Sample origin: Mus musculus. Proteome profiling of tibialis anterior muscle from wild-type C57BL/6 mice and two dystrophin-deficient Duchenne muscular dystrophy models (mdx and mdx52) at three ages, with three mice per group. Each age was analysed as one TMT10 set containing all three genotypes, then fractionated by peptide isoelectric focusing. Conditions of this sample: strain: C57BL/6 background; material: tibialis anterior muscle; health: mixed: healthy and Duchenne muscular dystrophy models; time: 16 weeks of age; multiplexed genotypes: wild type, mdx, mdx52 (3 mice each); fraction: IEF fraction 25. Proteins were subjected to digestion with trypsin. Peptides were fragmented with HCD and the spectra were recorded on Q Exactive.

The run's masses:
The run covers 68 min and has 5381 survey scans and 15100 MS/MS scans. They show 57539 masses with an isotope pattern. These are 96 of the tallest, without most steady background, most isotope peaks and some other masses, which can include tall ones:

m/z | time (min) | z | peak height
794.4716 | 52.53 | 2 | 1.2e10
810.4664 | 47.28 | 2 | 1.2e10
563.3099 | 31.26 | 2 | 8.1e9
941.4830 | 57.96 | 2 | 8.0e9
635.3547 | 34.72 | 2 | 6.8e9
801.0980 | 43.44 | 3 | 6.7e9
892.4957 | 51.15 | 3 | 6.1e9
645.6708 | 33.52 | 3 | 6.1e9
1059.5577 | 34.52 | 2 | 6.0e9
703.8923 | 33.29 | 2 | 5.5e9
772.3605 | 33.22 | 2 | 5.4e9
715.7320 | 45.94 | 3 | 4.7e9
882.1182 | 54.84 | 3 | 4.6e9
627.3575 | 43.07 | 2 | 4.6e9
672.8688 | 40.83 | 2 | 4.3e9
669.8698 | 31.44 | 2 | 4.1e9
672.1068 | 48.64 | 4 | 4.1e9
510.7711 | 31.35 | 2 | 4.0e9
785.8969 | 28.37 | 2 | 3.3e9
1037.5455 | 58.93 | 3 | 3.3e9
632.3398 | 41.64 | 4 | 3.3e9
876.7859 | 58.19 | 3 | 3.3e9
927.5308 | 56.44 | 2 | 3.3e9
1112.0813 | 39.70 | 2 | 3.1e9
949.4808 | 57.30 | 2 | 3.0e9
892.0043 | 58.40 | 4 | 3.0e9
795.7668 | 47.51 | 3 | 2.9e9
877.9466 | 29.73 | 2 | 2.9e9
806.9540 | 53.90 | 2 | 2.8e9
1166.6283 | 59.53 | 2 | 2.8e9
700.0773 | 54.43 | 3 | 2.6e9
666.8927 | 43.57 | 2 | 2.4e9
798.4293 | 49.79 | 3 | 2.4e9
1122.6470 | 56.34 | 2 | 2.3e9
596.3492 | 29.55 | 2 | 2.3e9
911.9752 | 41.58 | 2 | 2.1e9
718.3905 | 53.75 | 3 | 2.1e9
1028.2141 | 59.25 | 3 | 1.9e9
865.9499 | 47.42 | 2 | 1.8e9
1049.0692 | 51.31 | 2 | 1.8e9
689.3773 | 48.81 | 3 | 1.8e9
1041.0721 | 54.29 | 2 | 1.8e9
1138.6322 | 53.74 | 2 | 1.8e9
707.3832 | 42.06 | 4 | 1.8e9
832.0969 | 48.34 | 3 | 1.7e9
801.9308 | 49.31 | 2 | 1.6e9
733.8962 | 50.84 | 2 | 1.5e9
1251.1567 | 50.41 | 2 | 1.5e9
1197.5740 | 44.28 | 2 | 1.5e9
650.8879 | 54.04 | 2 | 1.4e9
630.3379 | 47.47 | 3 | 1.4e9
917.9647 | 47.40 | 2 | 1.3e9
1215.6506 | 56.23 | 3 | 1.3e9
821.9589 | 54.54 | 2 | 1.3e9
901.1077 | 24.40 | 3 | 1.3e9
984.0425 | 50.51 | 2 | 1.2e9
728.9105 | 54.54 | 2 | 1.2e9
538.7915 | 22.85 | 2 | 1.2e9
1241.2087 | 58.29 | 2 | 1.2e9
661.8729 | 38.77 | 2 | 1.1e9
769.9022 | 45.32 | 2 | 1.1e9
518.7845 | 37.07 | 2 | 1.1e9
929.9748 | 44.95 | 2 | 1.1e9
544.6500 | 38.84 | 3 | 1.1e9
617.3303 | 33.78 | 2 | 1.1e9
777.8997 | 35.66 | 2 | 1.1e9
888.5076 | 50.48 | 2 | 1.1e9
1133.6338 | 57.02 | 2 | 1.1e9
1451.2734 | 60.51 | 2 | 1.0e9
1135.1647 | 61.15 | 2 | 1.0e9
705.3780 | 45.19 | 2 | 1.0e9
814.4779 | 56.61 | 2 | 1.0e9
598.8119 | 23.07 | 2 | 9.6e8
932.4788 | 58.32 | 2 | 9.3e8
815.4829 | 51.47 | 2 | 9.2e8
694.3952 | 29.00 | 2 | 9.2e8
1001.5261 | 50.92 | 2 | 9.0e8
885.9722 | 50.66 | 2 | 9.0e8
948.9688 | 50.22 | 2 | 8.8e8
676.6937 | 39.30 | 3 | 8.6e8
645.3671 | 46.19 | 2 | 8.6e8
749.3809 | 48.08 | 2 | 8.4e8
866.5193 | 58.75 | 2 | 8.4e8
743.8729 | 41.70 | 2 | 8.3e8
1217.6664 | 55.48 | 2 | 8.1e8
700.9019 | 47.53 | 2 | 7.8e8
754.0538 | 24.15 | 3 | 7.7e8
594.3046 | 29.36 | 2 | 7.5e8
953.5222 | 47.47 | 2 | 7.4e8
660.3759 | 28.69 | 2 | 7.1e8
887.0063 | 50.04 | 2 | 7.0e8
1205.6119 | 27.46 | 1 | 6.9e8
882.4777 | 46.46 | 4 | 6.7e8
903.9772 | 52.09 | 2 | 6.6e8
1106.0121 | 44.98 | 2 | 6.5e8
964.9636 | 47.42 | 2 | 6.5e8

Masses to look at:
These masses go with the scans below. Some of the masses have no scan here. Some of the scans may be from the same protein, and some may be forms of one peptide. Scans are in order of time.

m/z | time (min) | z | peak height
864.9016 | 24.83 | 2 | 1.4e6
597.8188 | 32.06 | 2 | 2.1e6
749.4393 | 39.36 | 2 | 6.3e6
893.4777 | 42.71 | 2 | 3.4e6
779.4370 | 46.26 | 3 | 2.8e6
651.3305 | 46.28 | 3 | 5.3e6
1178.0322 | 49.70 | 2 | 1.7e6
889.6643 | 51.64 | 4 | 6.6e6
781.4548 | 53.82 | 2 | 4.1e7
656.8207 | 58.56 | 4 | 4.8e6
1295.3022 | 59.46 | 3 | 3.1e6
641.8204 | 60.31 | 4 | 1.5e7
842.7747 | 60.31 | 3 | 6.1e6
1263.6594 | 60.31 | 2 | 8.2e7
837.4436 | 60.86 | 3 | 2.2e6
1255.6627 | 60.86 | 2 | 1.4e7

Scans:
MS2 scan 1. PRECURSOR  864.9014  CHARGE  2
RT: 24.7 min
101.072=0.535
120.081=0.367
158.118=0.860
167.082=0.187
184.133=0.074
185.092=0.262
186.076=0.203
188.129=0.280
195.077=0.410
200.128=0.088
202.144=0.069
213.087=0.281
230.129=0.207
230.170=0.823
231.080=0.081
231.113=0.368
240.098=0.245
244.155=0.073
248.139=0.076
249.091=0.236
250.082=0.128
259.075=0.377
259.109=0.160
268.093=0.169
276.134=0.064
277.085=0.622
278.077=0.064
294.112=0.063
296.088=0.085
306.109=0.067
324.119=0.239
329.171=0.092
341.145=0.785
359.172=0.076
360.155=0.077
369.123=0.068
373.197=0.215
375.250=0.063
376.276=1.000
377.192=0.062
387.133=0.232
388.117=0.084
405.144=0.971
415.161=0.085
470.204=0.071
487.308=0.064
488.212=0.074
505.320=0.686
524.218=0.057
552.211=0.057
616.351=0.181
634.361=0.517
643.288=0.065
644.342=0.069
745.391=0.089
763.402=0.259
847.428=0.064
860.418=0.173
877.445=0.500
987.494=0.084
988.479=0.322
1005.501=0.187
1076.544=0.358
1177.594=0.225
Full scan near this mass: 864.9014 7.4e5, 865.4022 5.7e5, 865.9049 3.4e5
Putative IDs:
#1 M(+15.99)EQFTAQNEEEK(+229.16) (confidence 99%)
Protein: Synaptopodin-2 (Synpo2, Q91YE8)
Fragment ions:
* 376.276 = y1
* 505.320 = y2
* 634.361 = y3
* 763.402 = y4
* 877.445 = y5
* 1005.501 = y6
* 1076.544 = y7
* 1177.594 = y8
* 277.085 = b2
* 405.144 = b3
* 552.211 = b4
* 487.308 = y2-H2O
* 616.351 = y3-H2O
* 745.391 = y4-H2O
* 860.418 = y5-NH3
* 987.494 = y6-H2O
* 988.479 = y6-NH3
* 213.087 = b2-CH4SO
* 259.075 = b2-H2O
* 341.145 = b3-CH4SO
* 387.133 = b3-H2O
* 388.117 = b3-NH3
* 488.212 = b4-CH4SO
* 249.091 = a2
* 524.218 = a4
* 248.139 = int QF-CO
* 276.134 = int QF
* 101.072 = imm Q
* 120.081 = imm F
* 230.170 = tag ion

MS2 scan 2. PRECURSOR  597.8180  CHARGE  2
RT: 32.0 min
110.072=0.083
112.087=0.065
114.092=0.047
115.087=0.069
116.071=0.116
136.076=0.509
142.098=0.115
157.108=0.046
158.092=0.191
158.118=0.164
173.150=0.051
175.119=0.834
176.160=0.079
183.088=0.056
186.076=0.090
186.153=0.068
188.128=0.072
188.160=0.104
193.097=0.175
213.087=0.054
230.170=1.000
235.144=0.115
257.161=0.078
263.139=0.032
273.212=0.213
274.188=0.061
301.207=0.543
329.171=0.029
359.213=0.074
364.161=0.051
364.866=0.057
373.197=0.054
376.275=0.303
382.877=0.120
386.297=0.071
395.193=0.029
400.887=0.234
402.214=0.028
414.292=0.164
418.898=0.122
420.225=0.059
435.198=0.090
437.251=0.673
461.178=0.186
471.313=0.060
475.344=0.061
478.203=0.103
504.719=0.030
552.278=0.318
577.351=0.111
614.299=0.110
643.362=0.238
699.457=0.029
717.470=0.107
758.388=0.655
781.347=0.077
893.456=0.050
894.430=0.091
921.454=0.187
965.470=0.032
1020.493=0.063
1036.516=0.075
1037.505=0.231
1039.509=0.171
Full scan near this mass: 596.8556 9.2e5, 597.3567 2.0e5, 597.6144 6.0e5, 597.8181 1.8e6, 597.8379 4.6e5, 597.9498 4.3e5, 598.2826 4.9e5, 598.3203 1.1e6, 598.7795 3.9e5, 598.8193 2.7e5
Putative IDs:
#1 (+229.16)-AIGGDDYVR (confidence 99%)
Protein: Prenylcysteine oxidase 1 (Pcyox1, Q9CQF9)
Fragment ions:
* 175.119 = y1
* 274.188 = y2
* 437.251 = y3
* 552.278 = y4
* 781.347 = y7
* 894.430 = y8
* 301.207 = b1
* 414.292 = b2
* 471.313 = b3
* 643.362 = b5
* 758.388 = b6
* 921.454 = b7
* 157.108 = y1-H2O
* 158.092 = y1-NH3
* 257.161 = y2-NH3
* 420.225 = y3-NH3
* 273.212 = a1
* 386.297 = a2
* 893.456 = a7
* 235.144 = int YV-CO
* 263.139 = int YV
* 112.087 = imm R-NH3
* 136.076 = imm Y
* 230.170 = tag ion

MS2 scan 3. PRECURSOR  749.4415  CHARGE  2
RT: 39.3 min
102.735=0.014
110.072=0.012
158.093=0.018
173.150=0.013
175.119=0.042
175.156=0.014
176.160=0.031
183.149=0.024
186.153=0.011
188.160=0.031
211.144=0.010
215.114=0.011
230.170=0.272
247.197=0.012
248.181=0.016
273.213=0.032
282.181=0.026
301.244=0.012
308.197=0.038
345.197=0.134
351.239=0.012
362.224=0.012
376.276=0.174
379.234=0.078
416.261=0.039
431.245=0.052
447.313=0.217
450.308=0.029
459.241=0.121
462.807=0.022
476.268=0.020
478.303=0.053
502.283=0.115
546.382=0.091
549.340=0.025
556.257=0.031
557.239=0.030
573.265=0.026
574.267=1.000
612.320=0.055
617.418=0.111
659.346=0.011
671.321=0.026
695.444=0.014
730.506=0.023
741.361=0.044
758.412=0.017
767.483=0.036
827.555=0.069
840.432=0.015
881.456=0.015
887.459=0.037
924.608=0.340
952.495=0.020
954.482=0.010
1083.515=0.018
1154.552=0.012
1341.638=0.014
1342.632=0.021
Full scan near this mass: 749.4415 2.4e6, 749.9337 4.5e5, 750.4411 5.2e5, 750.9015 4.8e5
Putative IDs:
#1 (+229.16)-DNDPPIAVAK(+229.16) (confidence 99%)
Protein: Protein disulfide-isomerase A4 (Pdia4, P08003)
Fragment ions:
* 376.276 = y1
* 447.313 = y2
* 546.382 = y3
* 617.418 = y4
* 730.506 = y5
* 827.555 = y6
* 924.608 = y7
* 462.807 = y7²⁺
* 345.197 = b1
* 459.241 = b2
* 574.267 = b3
* 671.321 = b4
* 881.456 = b6
* 952.495 = b7
* 556.257 = b3-H2O
* 557.239 = b3-NH3
* 431.245 = a2
* 183.149 = int PI-CO
* 211.144 = int PI
* 282.181 = int PIA
* 308.197 = int PPI
* 379.234 = int PPIA
* 478.303 = int PPIAV
* 549.340 = int PPIAVA
* 230.170 = tag ion

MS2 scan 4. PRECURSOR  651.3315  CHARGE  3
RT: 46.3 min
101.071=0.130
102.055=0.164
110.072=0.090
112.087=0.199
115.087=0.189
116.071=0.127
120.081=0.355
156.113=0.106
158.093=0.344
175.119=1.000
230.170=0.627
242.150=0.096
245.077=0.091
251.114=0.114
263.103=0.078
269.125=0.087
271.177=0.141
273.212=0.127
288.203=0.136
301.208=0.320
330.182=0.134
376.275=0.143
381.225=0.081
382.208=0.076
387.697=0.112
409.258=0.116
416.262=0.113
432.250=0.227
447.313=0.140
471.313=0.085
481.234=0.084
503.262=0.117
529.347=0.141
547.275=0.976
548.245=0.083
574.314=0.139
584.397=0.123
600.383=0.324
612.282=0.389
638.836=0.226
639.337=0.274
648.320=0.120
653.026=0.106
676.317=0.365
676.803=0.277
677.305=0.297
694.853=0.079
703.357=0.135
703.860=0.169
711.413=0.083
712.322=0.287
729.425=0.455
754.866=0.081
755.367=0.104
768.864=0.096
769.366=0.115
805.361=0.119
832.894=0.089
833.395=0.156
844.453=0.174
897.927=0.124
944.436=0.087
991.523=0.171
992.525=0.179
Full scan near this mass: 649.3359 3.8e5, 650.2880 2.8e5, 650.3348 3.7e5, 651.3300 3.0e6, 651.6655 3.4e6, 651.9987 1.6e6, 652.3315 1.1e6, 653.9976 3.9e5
Putative IDs:
#1 (+229.16)-AMDEERFDEAIQLR (confidence 99%)
Protein: ATP-dependent 6-phosphofructokinase, liver type (Pfkl, P12382)
Fragment ions:
* 175.119 = y1
* 288.203 = y2
* 416.262 = y3
* 529.347 = y4
* 600.383 = y5
* 729.425 = y6
* 844.453 = y7
* 991.523 = y8
* 574.314 = y9²⁺
* 638.836 = y10²⁺
* 703.357 = y11²⁺
* 301.208 = b1
* 432.250 = b2
* 547.275 = b3
* 676.317 = b4
* 805.361 = b5
* 481.234 = b6²⁺
* 612.282 = b8²⁺
* 676.803 = b9²⁺
* 712.322 = b10²⁺
* 768.864 = b11²⁺
* 832.894 = b12²⁺
* 158.093 = y1-NH3
* 271.177 = y2-NH3
* 711.413 = y6-H2O
* 944.436 = b6-NH3
* 273.212 = a1
* 648.320 = a4
* 242.150 = int IQ
* 245.077 = int DE
* 263.103 = int FD
* 548.245 = int ERFD
* 101.071 = imm Q
* 102.055 = imm E
* 112.087 = imm R-NH3
* 120.081 = imm F
* 230.170 = tag ion
* 639.337 = y10²⁺ iso1
* 677.305 = b9²⁺ iso1
* 703.860 = y11²⁺ iso1
* 769.366 = b11²⁺ iso1
* 833.395 = b12²⁺ iso1
* 992.525 = y8 iso1

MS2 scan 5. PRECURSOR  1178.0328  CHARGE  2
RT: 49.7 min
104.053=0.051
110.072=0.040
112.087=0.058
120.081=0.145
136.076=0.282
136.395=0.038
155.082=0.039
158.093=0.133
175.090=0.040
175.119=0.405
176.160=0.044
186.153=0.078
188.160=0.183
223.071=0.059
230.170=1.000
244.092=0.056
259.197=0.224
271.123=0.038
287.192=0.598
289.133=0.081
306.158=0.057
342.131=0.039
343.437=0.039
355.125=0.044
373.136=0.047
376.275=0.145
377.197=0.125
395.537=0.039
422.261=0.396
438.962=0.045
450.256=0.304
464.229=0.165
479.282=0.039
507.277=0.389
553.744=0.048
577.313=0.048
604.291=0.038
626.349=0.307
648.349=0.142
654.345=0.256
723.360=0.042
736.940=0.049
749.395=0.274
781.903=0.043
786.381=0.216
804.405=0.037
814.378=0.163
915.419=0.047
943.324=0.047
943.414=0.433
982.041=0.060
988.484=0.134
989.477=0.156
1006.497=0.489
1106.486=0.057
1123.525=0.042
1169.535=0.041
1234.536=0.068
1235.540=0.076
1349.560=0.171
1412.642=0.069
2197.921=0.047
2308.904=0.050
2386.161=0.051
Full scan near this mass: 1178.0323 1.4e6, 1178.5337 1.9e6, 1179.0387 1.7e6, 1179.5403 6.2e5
Putative IDs:
#1 (+229.16)-GYGFC(+57.02)EYQDQETALSAMR (confidence 99%)
Protein: Cleavage stimulation factor subunit 2 (Cstf2, Q8BIQ5) (or a close relative)
Fragment ions:
* 175.119 = y1
* 306.158 = y2
* 377.197 = y3
* 464.229 = y4
* 577.313 = y5
* 648.349 = y6
* 749.395 = y7
* 1006.497 = y9
* 1412.642 = y12
* 287.192 = b1
* 450.256 = b2
* 507.277 = b3
* 654.345 = b4
* 814.378 = b5
* 943.414 = b6
* 1106.486 = b7
* 1234.536 = b8
* 1349.560 = b9
* 158.093 = y1-NH3
* 289.133 = y2-NH3
* 988.484 = y9-H2O
* 989.477 = y9-NH3
* 259.197 = a1
* 422.261 = a2
* 479.282 = a3
* 626.349 = a4
* 786.381 = a5
* 915.419 = a6
* 1169.535 = precursor-NH3²⁺
* 244.092 = int QD
* 355.125 = int DQE-H2O
* 373.136 = int DQE
* 104.053 = imm M
* 112.087 = imm R-NH3
* 120.081 = imm F
* 136.076 = imm Y
* 230.170 = tag ion
* 1235.540 = b8 iso1

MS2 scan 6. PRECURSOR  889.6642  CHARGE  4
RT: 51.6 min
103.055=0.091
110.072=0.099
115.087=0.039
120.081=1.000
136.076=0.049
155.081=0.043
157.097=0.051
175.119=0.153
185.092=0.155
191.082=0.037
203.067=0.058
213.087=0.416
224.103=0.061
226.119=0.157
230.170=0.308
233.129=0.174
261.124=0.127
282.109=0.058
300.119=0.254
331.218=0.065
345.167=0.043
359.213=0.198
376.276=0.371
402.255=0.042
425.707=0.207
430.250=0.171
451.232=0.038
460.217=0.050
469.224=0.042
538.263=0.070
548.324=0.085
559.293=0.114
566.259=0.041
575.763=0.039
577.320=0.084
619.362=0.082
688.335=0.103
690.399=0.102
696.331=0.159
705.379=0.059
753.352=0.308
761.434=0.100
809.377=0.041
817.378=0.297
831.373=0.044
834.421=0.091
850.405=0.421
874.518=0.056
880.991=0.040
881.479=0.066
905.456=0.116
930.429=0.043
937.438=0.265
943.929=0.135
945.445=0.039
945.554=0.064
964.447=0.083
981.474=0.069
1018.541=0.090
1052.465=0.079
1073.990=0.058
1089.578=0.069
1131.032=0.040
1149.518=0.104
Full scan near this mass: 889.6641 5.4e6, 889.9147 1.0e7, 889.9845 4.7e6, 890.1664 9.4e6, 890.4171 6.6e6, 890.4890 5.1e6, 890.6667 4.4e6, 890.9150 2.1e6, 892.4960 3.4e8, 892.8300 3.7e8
Putative IDs:
#1 (+229.16)-EAEEEFW(+3.99)QNQHPQPYIFPDSPGGTSFER (confidence 75%)
Protein: NADH dehydrogenase [ubiquinone] 1 beta subcomplex subunit 9 (Ndufb9, Q9CQJ8), if the peptide is right
Fragment ions:
* 175.119 = y1
* 451.232 = y3
* 226.119 = y3²⁺
* 538.263 = y4
* 696.331 = y6
* 753.352 = y7
* 850.405 = y8
* 425.707 = y8²⁺
* 937.438 = y9
* 469.224 = y9²⁺
* 1052.465 = y10
* 1149.518 = y11
* 359.213 = b1
* 430.250 = b2
* 559.293 = b3
* 688.335 = b4
* 817.378 = b5
* 964.447 = b6
* 831.373 = b11²⁺
* 943.929 = b13²⁺
* 1073.990 = b15²⁺
* 261.124 = y4-NH3²⁺
* 460.217 = y9-H2O²⁺
* 566.259 = y11-H2O²⁺
* 331.218 = a1
* 402.255 = a2
* 155.081 = int PG
* 157.097 = int SP-CO
* 185.092 = int SP
* 203.067 = int DS
* 213.087 = int PD
* 282.109 = int PDS-H2O
* 300.119 = int PDS
* 110.072 = imm H
* 120.081 = imm F
* 136.076 = imm Y
* 230.170 = tag ion

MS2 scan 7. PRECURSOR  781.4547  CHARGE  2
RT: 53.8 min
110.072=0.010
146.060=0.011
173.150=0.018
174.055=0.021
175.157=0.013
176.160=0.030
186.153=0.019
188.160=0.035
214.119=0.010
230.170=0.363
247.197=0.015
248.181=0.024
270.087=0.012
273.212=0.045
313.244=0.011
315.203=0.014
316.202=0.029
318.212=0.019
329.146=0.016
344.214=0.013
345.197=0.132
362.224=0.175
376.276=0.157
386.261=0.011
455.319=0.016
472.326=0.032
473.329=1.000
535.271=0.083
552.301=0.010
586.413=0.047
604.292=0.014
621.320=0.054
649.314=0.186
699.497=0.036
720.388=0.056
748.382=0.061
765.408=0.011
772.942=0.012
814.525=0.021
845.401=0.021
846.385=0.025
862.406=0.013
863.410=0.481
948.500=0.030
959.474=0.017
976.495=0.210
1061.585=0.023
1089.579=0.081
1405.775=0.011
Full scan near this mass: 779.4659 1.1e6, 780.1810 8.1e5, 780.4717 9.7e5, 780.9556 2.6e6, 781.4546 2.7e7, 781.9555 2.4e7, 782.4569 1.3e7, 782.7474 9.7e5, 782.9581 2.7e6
Putative IDs:
#1 (+229.16)-DW(+3.99)NVDLIPK(+229.16) (confidence 90%)
Protein: Rab GDP dissociation inhibitor beta (Gdi2, Q61598) (or a close relative)
Fragment ions:
* 376.276 = y1
* 473.329 = y2
* 586.413 = y3
* 699.497 = y4
* 814.525 = y5
* 345.197 = b1
* 535.271 = b2
* 649.314 = b3
* 748.382 = b4
* 863.410 = b5
* 976.495 = b6
* 1089.579 = b7
* 455.319 = y2-H2O
* 845.401 = b5-H2O
* 846.385 = b5-NH3
* 959.474 = b6-NH3
* 621.320 = a3
* 720.388 = a4
* 948.500 = a6
* 1061.585 = a7
* 772.942 = precursor-NH3²⁺
* 214.119 = int NV
* 329.146 = int NVD
* 230.170 = tag ion

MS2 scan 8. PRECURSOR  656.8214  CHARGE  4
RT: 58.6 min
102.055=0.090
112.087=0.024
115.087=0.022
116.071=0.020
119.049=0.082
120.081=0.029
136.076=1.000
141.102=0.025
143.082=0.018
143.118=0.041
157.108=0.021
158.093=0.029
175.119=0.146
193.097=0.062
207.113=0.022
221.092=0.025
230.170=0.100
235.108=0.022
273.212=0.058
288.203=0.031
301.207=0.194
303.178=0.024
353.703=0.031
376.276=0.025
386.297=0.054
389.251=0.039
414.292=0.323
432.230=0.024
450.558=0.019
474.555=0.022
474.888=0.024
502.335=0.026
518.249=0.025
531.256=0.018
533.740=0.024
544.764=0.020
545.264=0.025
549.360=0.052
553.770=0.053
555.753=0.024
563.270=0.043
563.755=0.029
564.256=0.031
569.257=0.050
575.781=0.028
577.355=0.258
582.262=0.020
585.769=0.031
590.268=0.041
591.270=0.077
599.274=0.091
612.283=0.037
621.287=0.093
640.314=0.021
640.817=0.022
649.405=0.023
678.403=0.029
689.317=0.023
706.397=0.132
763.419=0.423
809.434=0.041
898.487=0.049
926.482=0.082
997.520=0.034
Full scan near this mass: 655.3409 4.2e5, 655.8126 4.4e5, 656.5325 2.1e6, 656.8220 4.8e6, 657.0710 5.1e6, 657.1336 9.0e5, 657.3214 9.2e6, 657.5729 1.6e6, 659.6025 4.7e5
Putative IDs:
#1 (+229.16)-ALYEGYAAVTDAPPEC(+57.02)FLTLR, carrying a calcium ion in place of two protons (+37.947 Da) at an undetermined site (confidence 90%)
Protein: Dipeptidyl peptidase 3 (Dpp3, Q99KK7)
Fragment ions:
* 175.119 = y1
* 288.203 = y2
* 389.251 = y3
* 502.335 = y4
* 649.405 = y5
* 809.434 = y6
* 585.769 = y9²⁺
* 621.287 = y10²⁺
* 301.207 = b1
* 414.292 = b2
* 577.355 = b3
* 706.397 = b4
* 763.419 = b5
* 926.482 = b6
* 997.520 = b7
* 157.108 = y1-H2O
* 158.093 = y1-NH3
* 612.283 = y10-H2O²⁺
* 273.212 = a1
* 386.297 = a2
* 549.360 = a3
* 678.403 = a4
* 898.487 = a6
* 115.087 = int AA-CO
* 143.082 = int AA
* 193.097 = int GY-CO
* 207.113 = int YA-CO
* 221.092 = int GY
* 235.108 = int YA
* 102.055 = imm E
* 112.087 = imm R-NH3
* 120.081 = imm F
* 136.076 = imm Y
* 230.170 = tag ion

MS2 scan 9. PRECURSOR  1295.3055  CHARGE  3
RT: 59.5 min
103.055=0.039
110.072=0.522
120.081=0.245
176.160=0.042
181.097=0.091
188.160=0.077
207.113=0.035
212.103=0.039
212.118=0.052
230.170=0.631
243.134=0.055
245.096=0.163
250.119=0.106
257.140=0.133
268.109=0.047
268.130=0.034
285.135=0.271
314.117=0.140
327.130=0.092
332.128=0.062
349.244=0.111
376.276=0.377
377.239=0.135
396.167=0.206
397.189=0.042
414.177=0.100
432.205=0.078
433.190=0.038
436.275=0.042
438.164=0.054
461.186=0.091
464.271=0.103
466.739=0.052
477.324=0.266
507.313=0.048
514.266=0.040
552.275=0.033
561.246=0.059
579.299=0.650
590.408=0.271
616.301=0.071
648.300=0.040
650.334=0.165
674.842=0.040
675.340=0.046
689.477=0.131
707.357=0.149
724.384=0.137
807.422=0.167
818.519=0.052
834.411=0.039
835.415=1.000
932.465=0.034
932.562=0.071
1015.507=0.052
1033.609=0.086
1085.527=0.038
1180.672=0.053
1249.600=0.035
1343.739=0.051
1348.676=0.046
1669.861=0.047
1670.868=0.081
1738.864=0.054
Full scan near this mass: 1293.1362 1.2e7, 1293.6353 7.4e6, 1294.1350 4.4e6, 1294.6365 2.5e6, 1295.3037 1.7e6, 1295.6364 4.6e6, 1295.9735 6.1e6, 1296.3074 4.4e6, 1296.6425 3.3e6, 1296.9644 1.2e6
Putative IDs:
#1 (+229.16)-FSDAGQPM(+15.99)SFVLEFHFEPNDYFTNEVLTK(+229.16) (confidence 99%)
Protein: Nucleosome assembly protein 1-like 1 (Nap1l1, P28656)
Fragment ions:
* 376.276 = y1
* 477.324 = y2
* 590.408 = y3
* 689.477 = y4
* 818.519 = y5
* 932.562 = y6
* 1033.609 = y7
* 1180.672 = y8
* 1343.739 = y9
* 1669.861 = y12
* 377.239 = b1
* 464.271 = b2
* 579.299 = b3
* 650.334 = b4
* 707.357 = b5
* 835.415 = b6
* 932.465 = b7
* 1015.507 = b8-CH4SO
* 1249.600 = b10-CH4SO
* 1348.676 = b11-CH4SO
* 349.244 = a1
* 436.275 = a2
* 807.422 = a6
* 212.103 = int PN
* 243.134 = int LE
* 245.096 = int PM(+15.99)
* 257.140 = int FH-CO
* 285.135 = int FH
* 314.117 = int PM(+15.99)S-H2O
* 327.130 = int PND
* 332.128 = int PM(+15.99)S
* 396.167 = int EFH-H2O
* 414.177 = int EFH
* 432.205 = int FHF
* 561.246 = int EFHF
* 110.072 = imm H
* 120.081 = imm F
* 230.170 = tag ion
* 1670.868 = y12 iso1

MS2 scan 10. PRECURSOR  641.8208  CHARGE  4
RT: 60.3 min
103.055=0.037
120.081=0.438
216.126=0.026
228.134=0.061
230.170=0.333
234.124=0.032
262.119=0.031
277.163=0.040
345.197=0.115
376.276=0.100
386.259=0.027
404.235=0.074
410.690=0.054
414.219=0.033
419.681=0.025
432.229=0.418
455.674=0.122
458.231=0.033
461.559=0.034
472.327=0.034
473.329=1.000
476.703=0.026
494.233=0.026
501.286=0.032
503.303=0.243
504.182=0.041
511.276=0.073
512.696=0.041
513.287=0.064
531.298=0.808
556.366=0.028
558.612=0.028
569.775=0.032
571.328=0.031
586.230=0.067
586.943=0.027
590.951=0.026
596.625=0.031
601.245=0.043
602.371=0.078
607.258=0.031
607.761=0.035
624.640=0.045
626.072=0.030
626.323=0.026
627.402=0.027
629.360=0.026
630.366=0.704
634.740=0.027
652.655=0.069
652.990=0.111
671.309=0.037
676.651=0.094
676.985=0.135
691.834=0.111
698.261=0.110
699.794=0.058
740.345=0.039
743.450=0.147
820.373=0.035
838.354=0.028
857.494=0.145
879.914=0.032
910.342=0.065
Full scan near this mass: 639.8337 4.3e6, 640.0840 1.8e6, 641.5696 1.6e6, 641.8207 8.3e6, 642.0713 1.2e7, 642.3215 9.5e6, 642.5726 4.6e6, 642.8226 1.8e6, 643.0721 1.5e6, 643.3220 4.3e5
Putative IDs:
#1 (+229.16)-DSVVLNFNPFM(+15.99)AFNPDPK(+229.16) and a potassium ion in place of a proton (+37.956 Da), position not fixed by the fragments (confidence 75%)
#2 (+229.16)-DSVVLNFNP(+15.99)FMAFNPDPK(+229.16) and a potassium ion in place of a proton (+37.956 Da), position not fixed by the fragments (confidence 10%)
Protein: Carnitine O-palmitoyltransferase 2, mitochondrial (Cpt2, P52825)
Fragment ions, assuming the first:
* 376.276 = y1
* 473.329 = y2
* 345.197 = b1
* 432.229 = b2
* 531.298 = b3
* 630.366 = b4
* 743.450 = b5
* 857.494 = b6
* 410.690 = y5-NH3²⁺
* 414.219 = b2-H2O
* 513.287 = b3-H2O
* 404.235 = a2
* 503.303 = a3
* 602.371 = a4
* 228.134 = int LN
* 234.124 = int NF-CO
* 262.119 = int NF
* 120.081 = imm F
* 230.170 = tag ion

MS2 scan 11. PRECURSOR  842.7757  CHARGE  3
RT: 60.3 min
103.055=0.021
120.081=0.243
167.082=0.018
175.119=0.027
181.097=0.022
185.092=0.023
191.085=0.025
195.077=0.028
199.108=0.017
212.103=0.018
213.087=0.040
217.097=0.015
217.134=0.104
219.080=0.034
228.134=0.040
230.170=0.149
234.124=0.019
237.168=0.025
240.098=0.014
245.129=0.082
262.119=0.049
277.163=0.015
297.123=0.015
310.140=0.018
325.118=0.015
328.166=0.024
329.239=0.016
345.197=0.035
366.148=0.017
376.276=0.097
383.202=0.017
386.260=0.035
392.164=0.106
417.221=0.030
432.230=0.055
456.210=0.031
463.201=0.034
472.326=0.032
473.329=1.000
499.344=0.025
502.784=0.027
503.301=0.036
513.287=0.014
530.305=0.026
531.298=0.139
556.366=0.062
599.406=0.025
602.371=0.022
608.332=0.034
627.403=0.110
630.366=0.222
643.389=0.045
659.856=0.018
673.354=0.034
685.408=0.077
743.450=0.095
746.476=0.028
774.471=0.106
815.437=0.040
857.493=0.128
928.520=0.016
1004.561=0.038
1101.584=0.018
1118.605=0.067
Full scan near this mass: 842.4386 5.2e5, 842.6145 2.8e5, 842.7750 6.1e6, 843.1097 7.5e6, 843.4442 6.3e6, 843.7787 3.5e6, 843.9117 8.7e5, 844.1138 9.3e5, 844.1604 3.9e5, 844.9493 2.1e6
Putative IDs:
#1 (+229.16)-DSVVLNFNPFM(+15.99)AFNPDPK(+229.16) (confidence 99%)
Protein: Carnitine O-palmitoyltransferase 2, mitochondrial (Cpt2, P52825)
Fragment ions:
* 376.276 = y1
* 473.329 = y2
* 237.168 = y2²⁺
* 685.408 = y4
* 345.197 = b1
* 432.230 = b2
* 531.298 = b3
* 630.366 = b4
* 743.450 = b5
* 857.493 = b6
* 1004.561 = b7
* 1118.605 = b8
* 513.287 = b3-H2O
* 1101.584 = b8-NH3
* 503.301 = a3
* 602.371 = a4
* 185.092 = int PD-CO
* 191.085 = int M(+15.99)A-CO
* 212.103 = int NP
* 213.087 = int PD
* 217.134 = int PF-CO
* 219.080 = int M(+15.99)A
* 228.134 = int LN
* 234.124 = int NF-CO
* 245.129 = int PF
* 262.119 = int NF
* 310.140 = int PDP
* 366.148 = int FM(+15.99)A
* 392.164 = int PFM(+15.99)
* 463.201 = int PFM(+15.99)A
* 120.081 = imm F
* 230.170 = tag ion

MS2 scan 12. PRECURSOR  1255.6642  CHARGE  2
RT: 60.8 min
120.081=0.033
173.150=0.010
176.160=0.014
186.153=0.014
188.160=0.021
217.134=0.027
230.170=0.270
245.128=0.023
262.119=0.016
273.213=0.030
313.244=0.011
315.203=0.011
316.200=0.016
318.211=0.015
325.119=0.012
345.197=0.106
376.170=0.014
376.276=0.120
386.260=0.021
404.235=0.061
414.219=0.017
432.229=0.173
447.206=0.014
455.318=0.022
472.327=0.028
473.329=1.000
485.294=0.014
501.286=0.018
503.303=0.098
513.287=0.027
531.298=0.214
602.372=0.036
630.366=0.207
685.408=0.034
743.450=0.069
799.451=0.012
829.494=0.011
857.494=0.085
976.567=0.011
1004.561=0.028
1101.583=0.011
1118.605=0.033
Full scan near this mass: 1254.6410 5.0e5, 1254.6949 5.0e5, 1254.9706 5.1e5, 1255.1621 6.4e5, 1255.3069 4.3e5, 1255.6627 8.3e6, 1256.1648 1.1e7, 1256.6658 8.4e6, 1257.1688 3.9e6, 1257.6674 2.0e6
Against scan 11, the neutral mass is about 15.99 Da lighter. Recurring here: scan 11's b4, b5, b6, b7, b8, y1, y2 and y4.
Putative IDs:
#1 (+229.16)-DSVVLNFNPFMAFNPDPK(+229.16) (confidence 99%)
Protein: Carnitine O-palmitoyltransferase 2, mitochondrial (Cpt2, P52825)
Fragment ions:
* 376.276 = y1
* 473.329 = y2
* 685.408 = y4
* 799.451 = y5
* 345.197 = b1
* 432.229 = b2
* 531.298 = b3
* 630.366 = b4
* 743.450 = b5
* 857.494 = b6
* 1004.561 = b7
* 1118.605 = b8
* 455.318 = y2-H2O
* 414.219 = b2-H2O
* 513.287 = b3-H2O
* 1101.583 = b8-NH3
* 404.235 = a2
* 503.303 = a3
* 602.372 = a4
* 829.494 = a6
* 976.567 = a7
* 217.134 = int PF-CO
* 245.128 = int PF
* 262.119 = int NF
* 376.170 = int PFM
* 447.206 = int PFMA
* 120.081 = imm F
* 230.170 = tag ion

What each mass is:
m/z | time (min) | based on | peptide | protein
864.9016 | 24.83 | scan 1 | M(+15.99)EQFTAQNEEEK(+229.16) | Synpo2
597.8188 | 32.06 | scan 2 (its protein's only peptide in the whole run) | (+229.16)-AIGGDDYVR | Pcyox1 (rests on one peptide)
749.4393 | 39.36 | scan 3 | (+229.16)-DNDPPIAVAK(+229.16) | Pdia4
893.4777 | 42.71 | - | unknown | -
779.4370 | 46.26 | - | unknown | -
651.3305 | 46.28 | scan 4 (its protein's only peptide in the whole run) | (+229.16)-AMDEERFDEAIQLR | Pfkl (rests on one peptide)
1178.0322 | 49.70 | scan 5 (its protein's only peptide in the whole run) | (+229.16)-GYGFC(+57.02)EYQDQETALSAMR | Cstf2 (or a close relative) (rests on one peptide)
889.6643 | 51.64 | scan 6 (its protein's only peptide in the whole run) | (+229.16)-EAEEEFW(+3.99)QNQHPQPYIFPDSPGGTSFER (uncertain) | Ndufb9, if the peptide is right (rests on one peptide)
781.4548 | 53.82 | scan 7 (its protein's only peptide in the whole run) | (+229.16)-DW(+3.99)NVDLIPK(+229.16) | Gdi2 (or a close relative) (rests on one peptide)
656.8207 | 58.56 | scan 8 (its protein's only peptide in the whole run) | (+229.16)-ALYEGYAAVTDAPPEC(+57.02)FLTLR with a calcium ion in place of two protons (+37.947 Da) (unlocalised) | Dpp3 (rests on one peptide)
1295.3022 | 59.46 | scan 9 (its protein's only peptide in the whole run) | (+229.16)-FSDAGQPM(+15.99)SFVLEFHFEPNDYFTNEVLTK(+229.16) | Nap1l1 (rests on one peptide)
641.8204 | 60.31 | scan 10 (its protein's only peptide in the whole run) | (+229.16)-DSVVLNFNPFM(+15.99)AFNPDPK(+229.16) and a potassium ion in place of a proton (+37.956 Da), position not fixed by the fragments (site uncertain) | Cpt2 (rests on one peptide)
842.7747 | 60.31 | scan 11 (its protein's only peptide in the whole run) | (+229.16)-DSVVLNFNPFM(+15.99)AFNPDPK(+229.16) | Cpt2 (rests on one peptide)
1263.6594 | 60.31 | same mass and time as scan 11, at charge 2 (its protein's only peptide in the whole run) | (+229.16)-DSVVLNFNPFM(+15.99)AFNPDPK(+229.16) | Cpt2 (rests on one peptide)
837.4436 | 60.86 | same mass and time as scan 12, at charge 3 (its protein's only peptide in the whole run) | (+229.16)-DSVVLNFNPFMAFNPDPK(+229.16) | Cpt2 (rests on one peptide)
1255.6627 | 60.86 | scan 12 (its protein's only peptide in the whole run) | (+229.16)-DSVVLNFNPFMAFNPDPK(+229.16) | Cpt2 (rests on one peptide)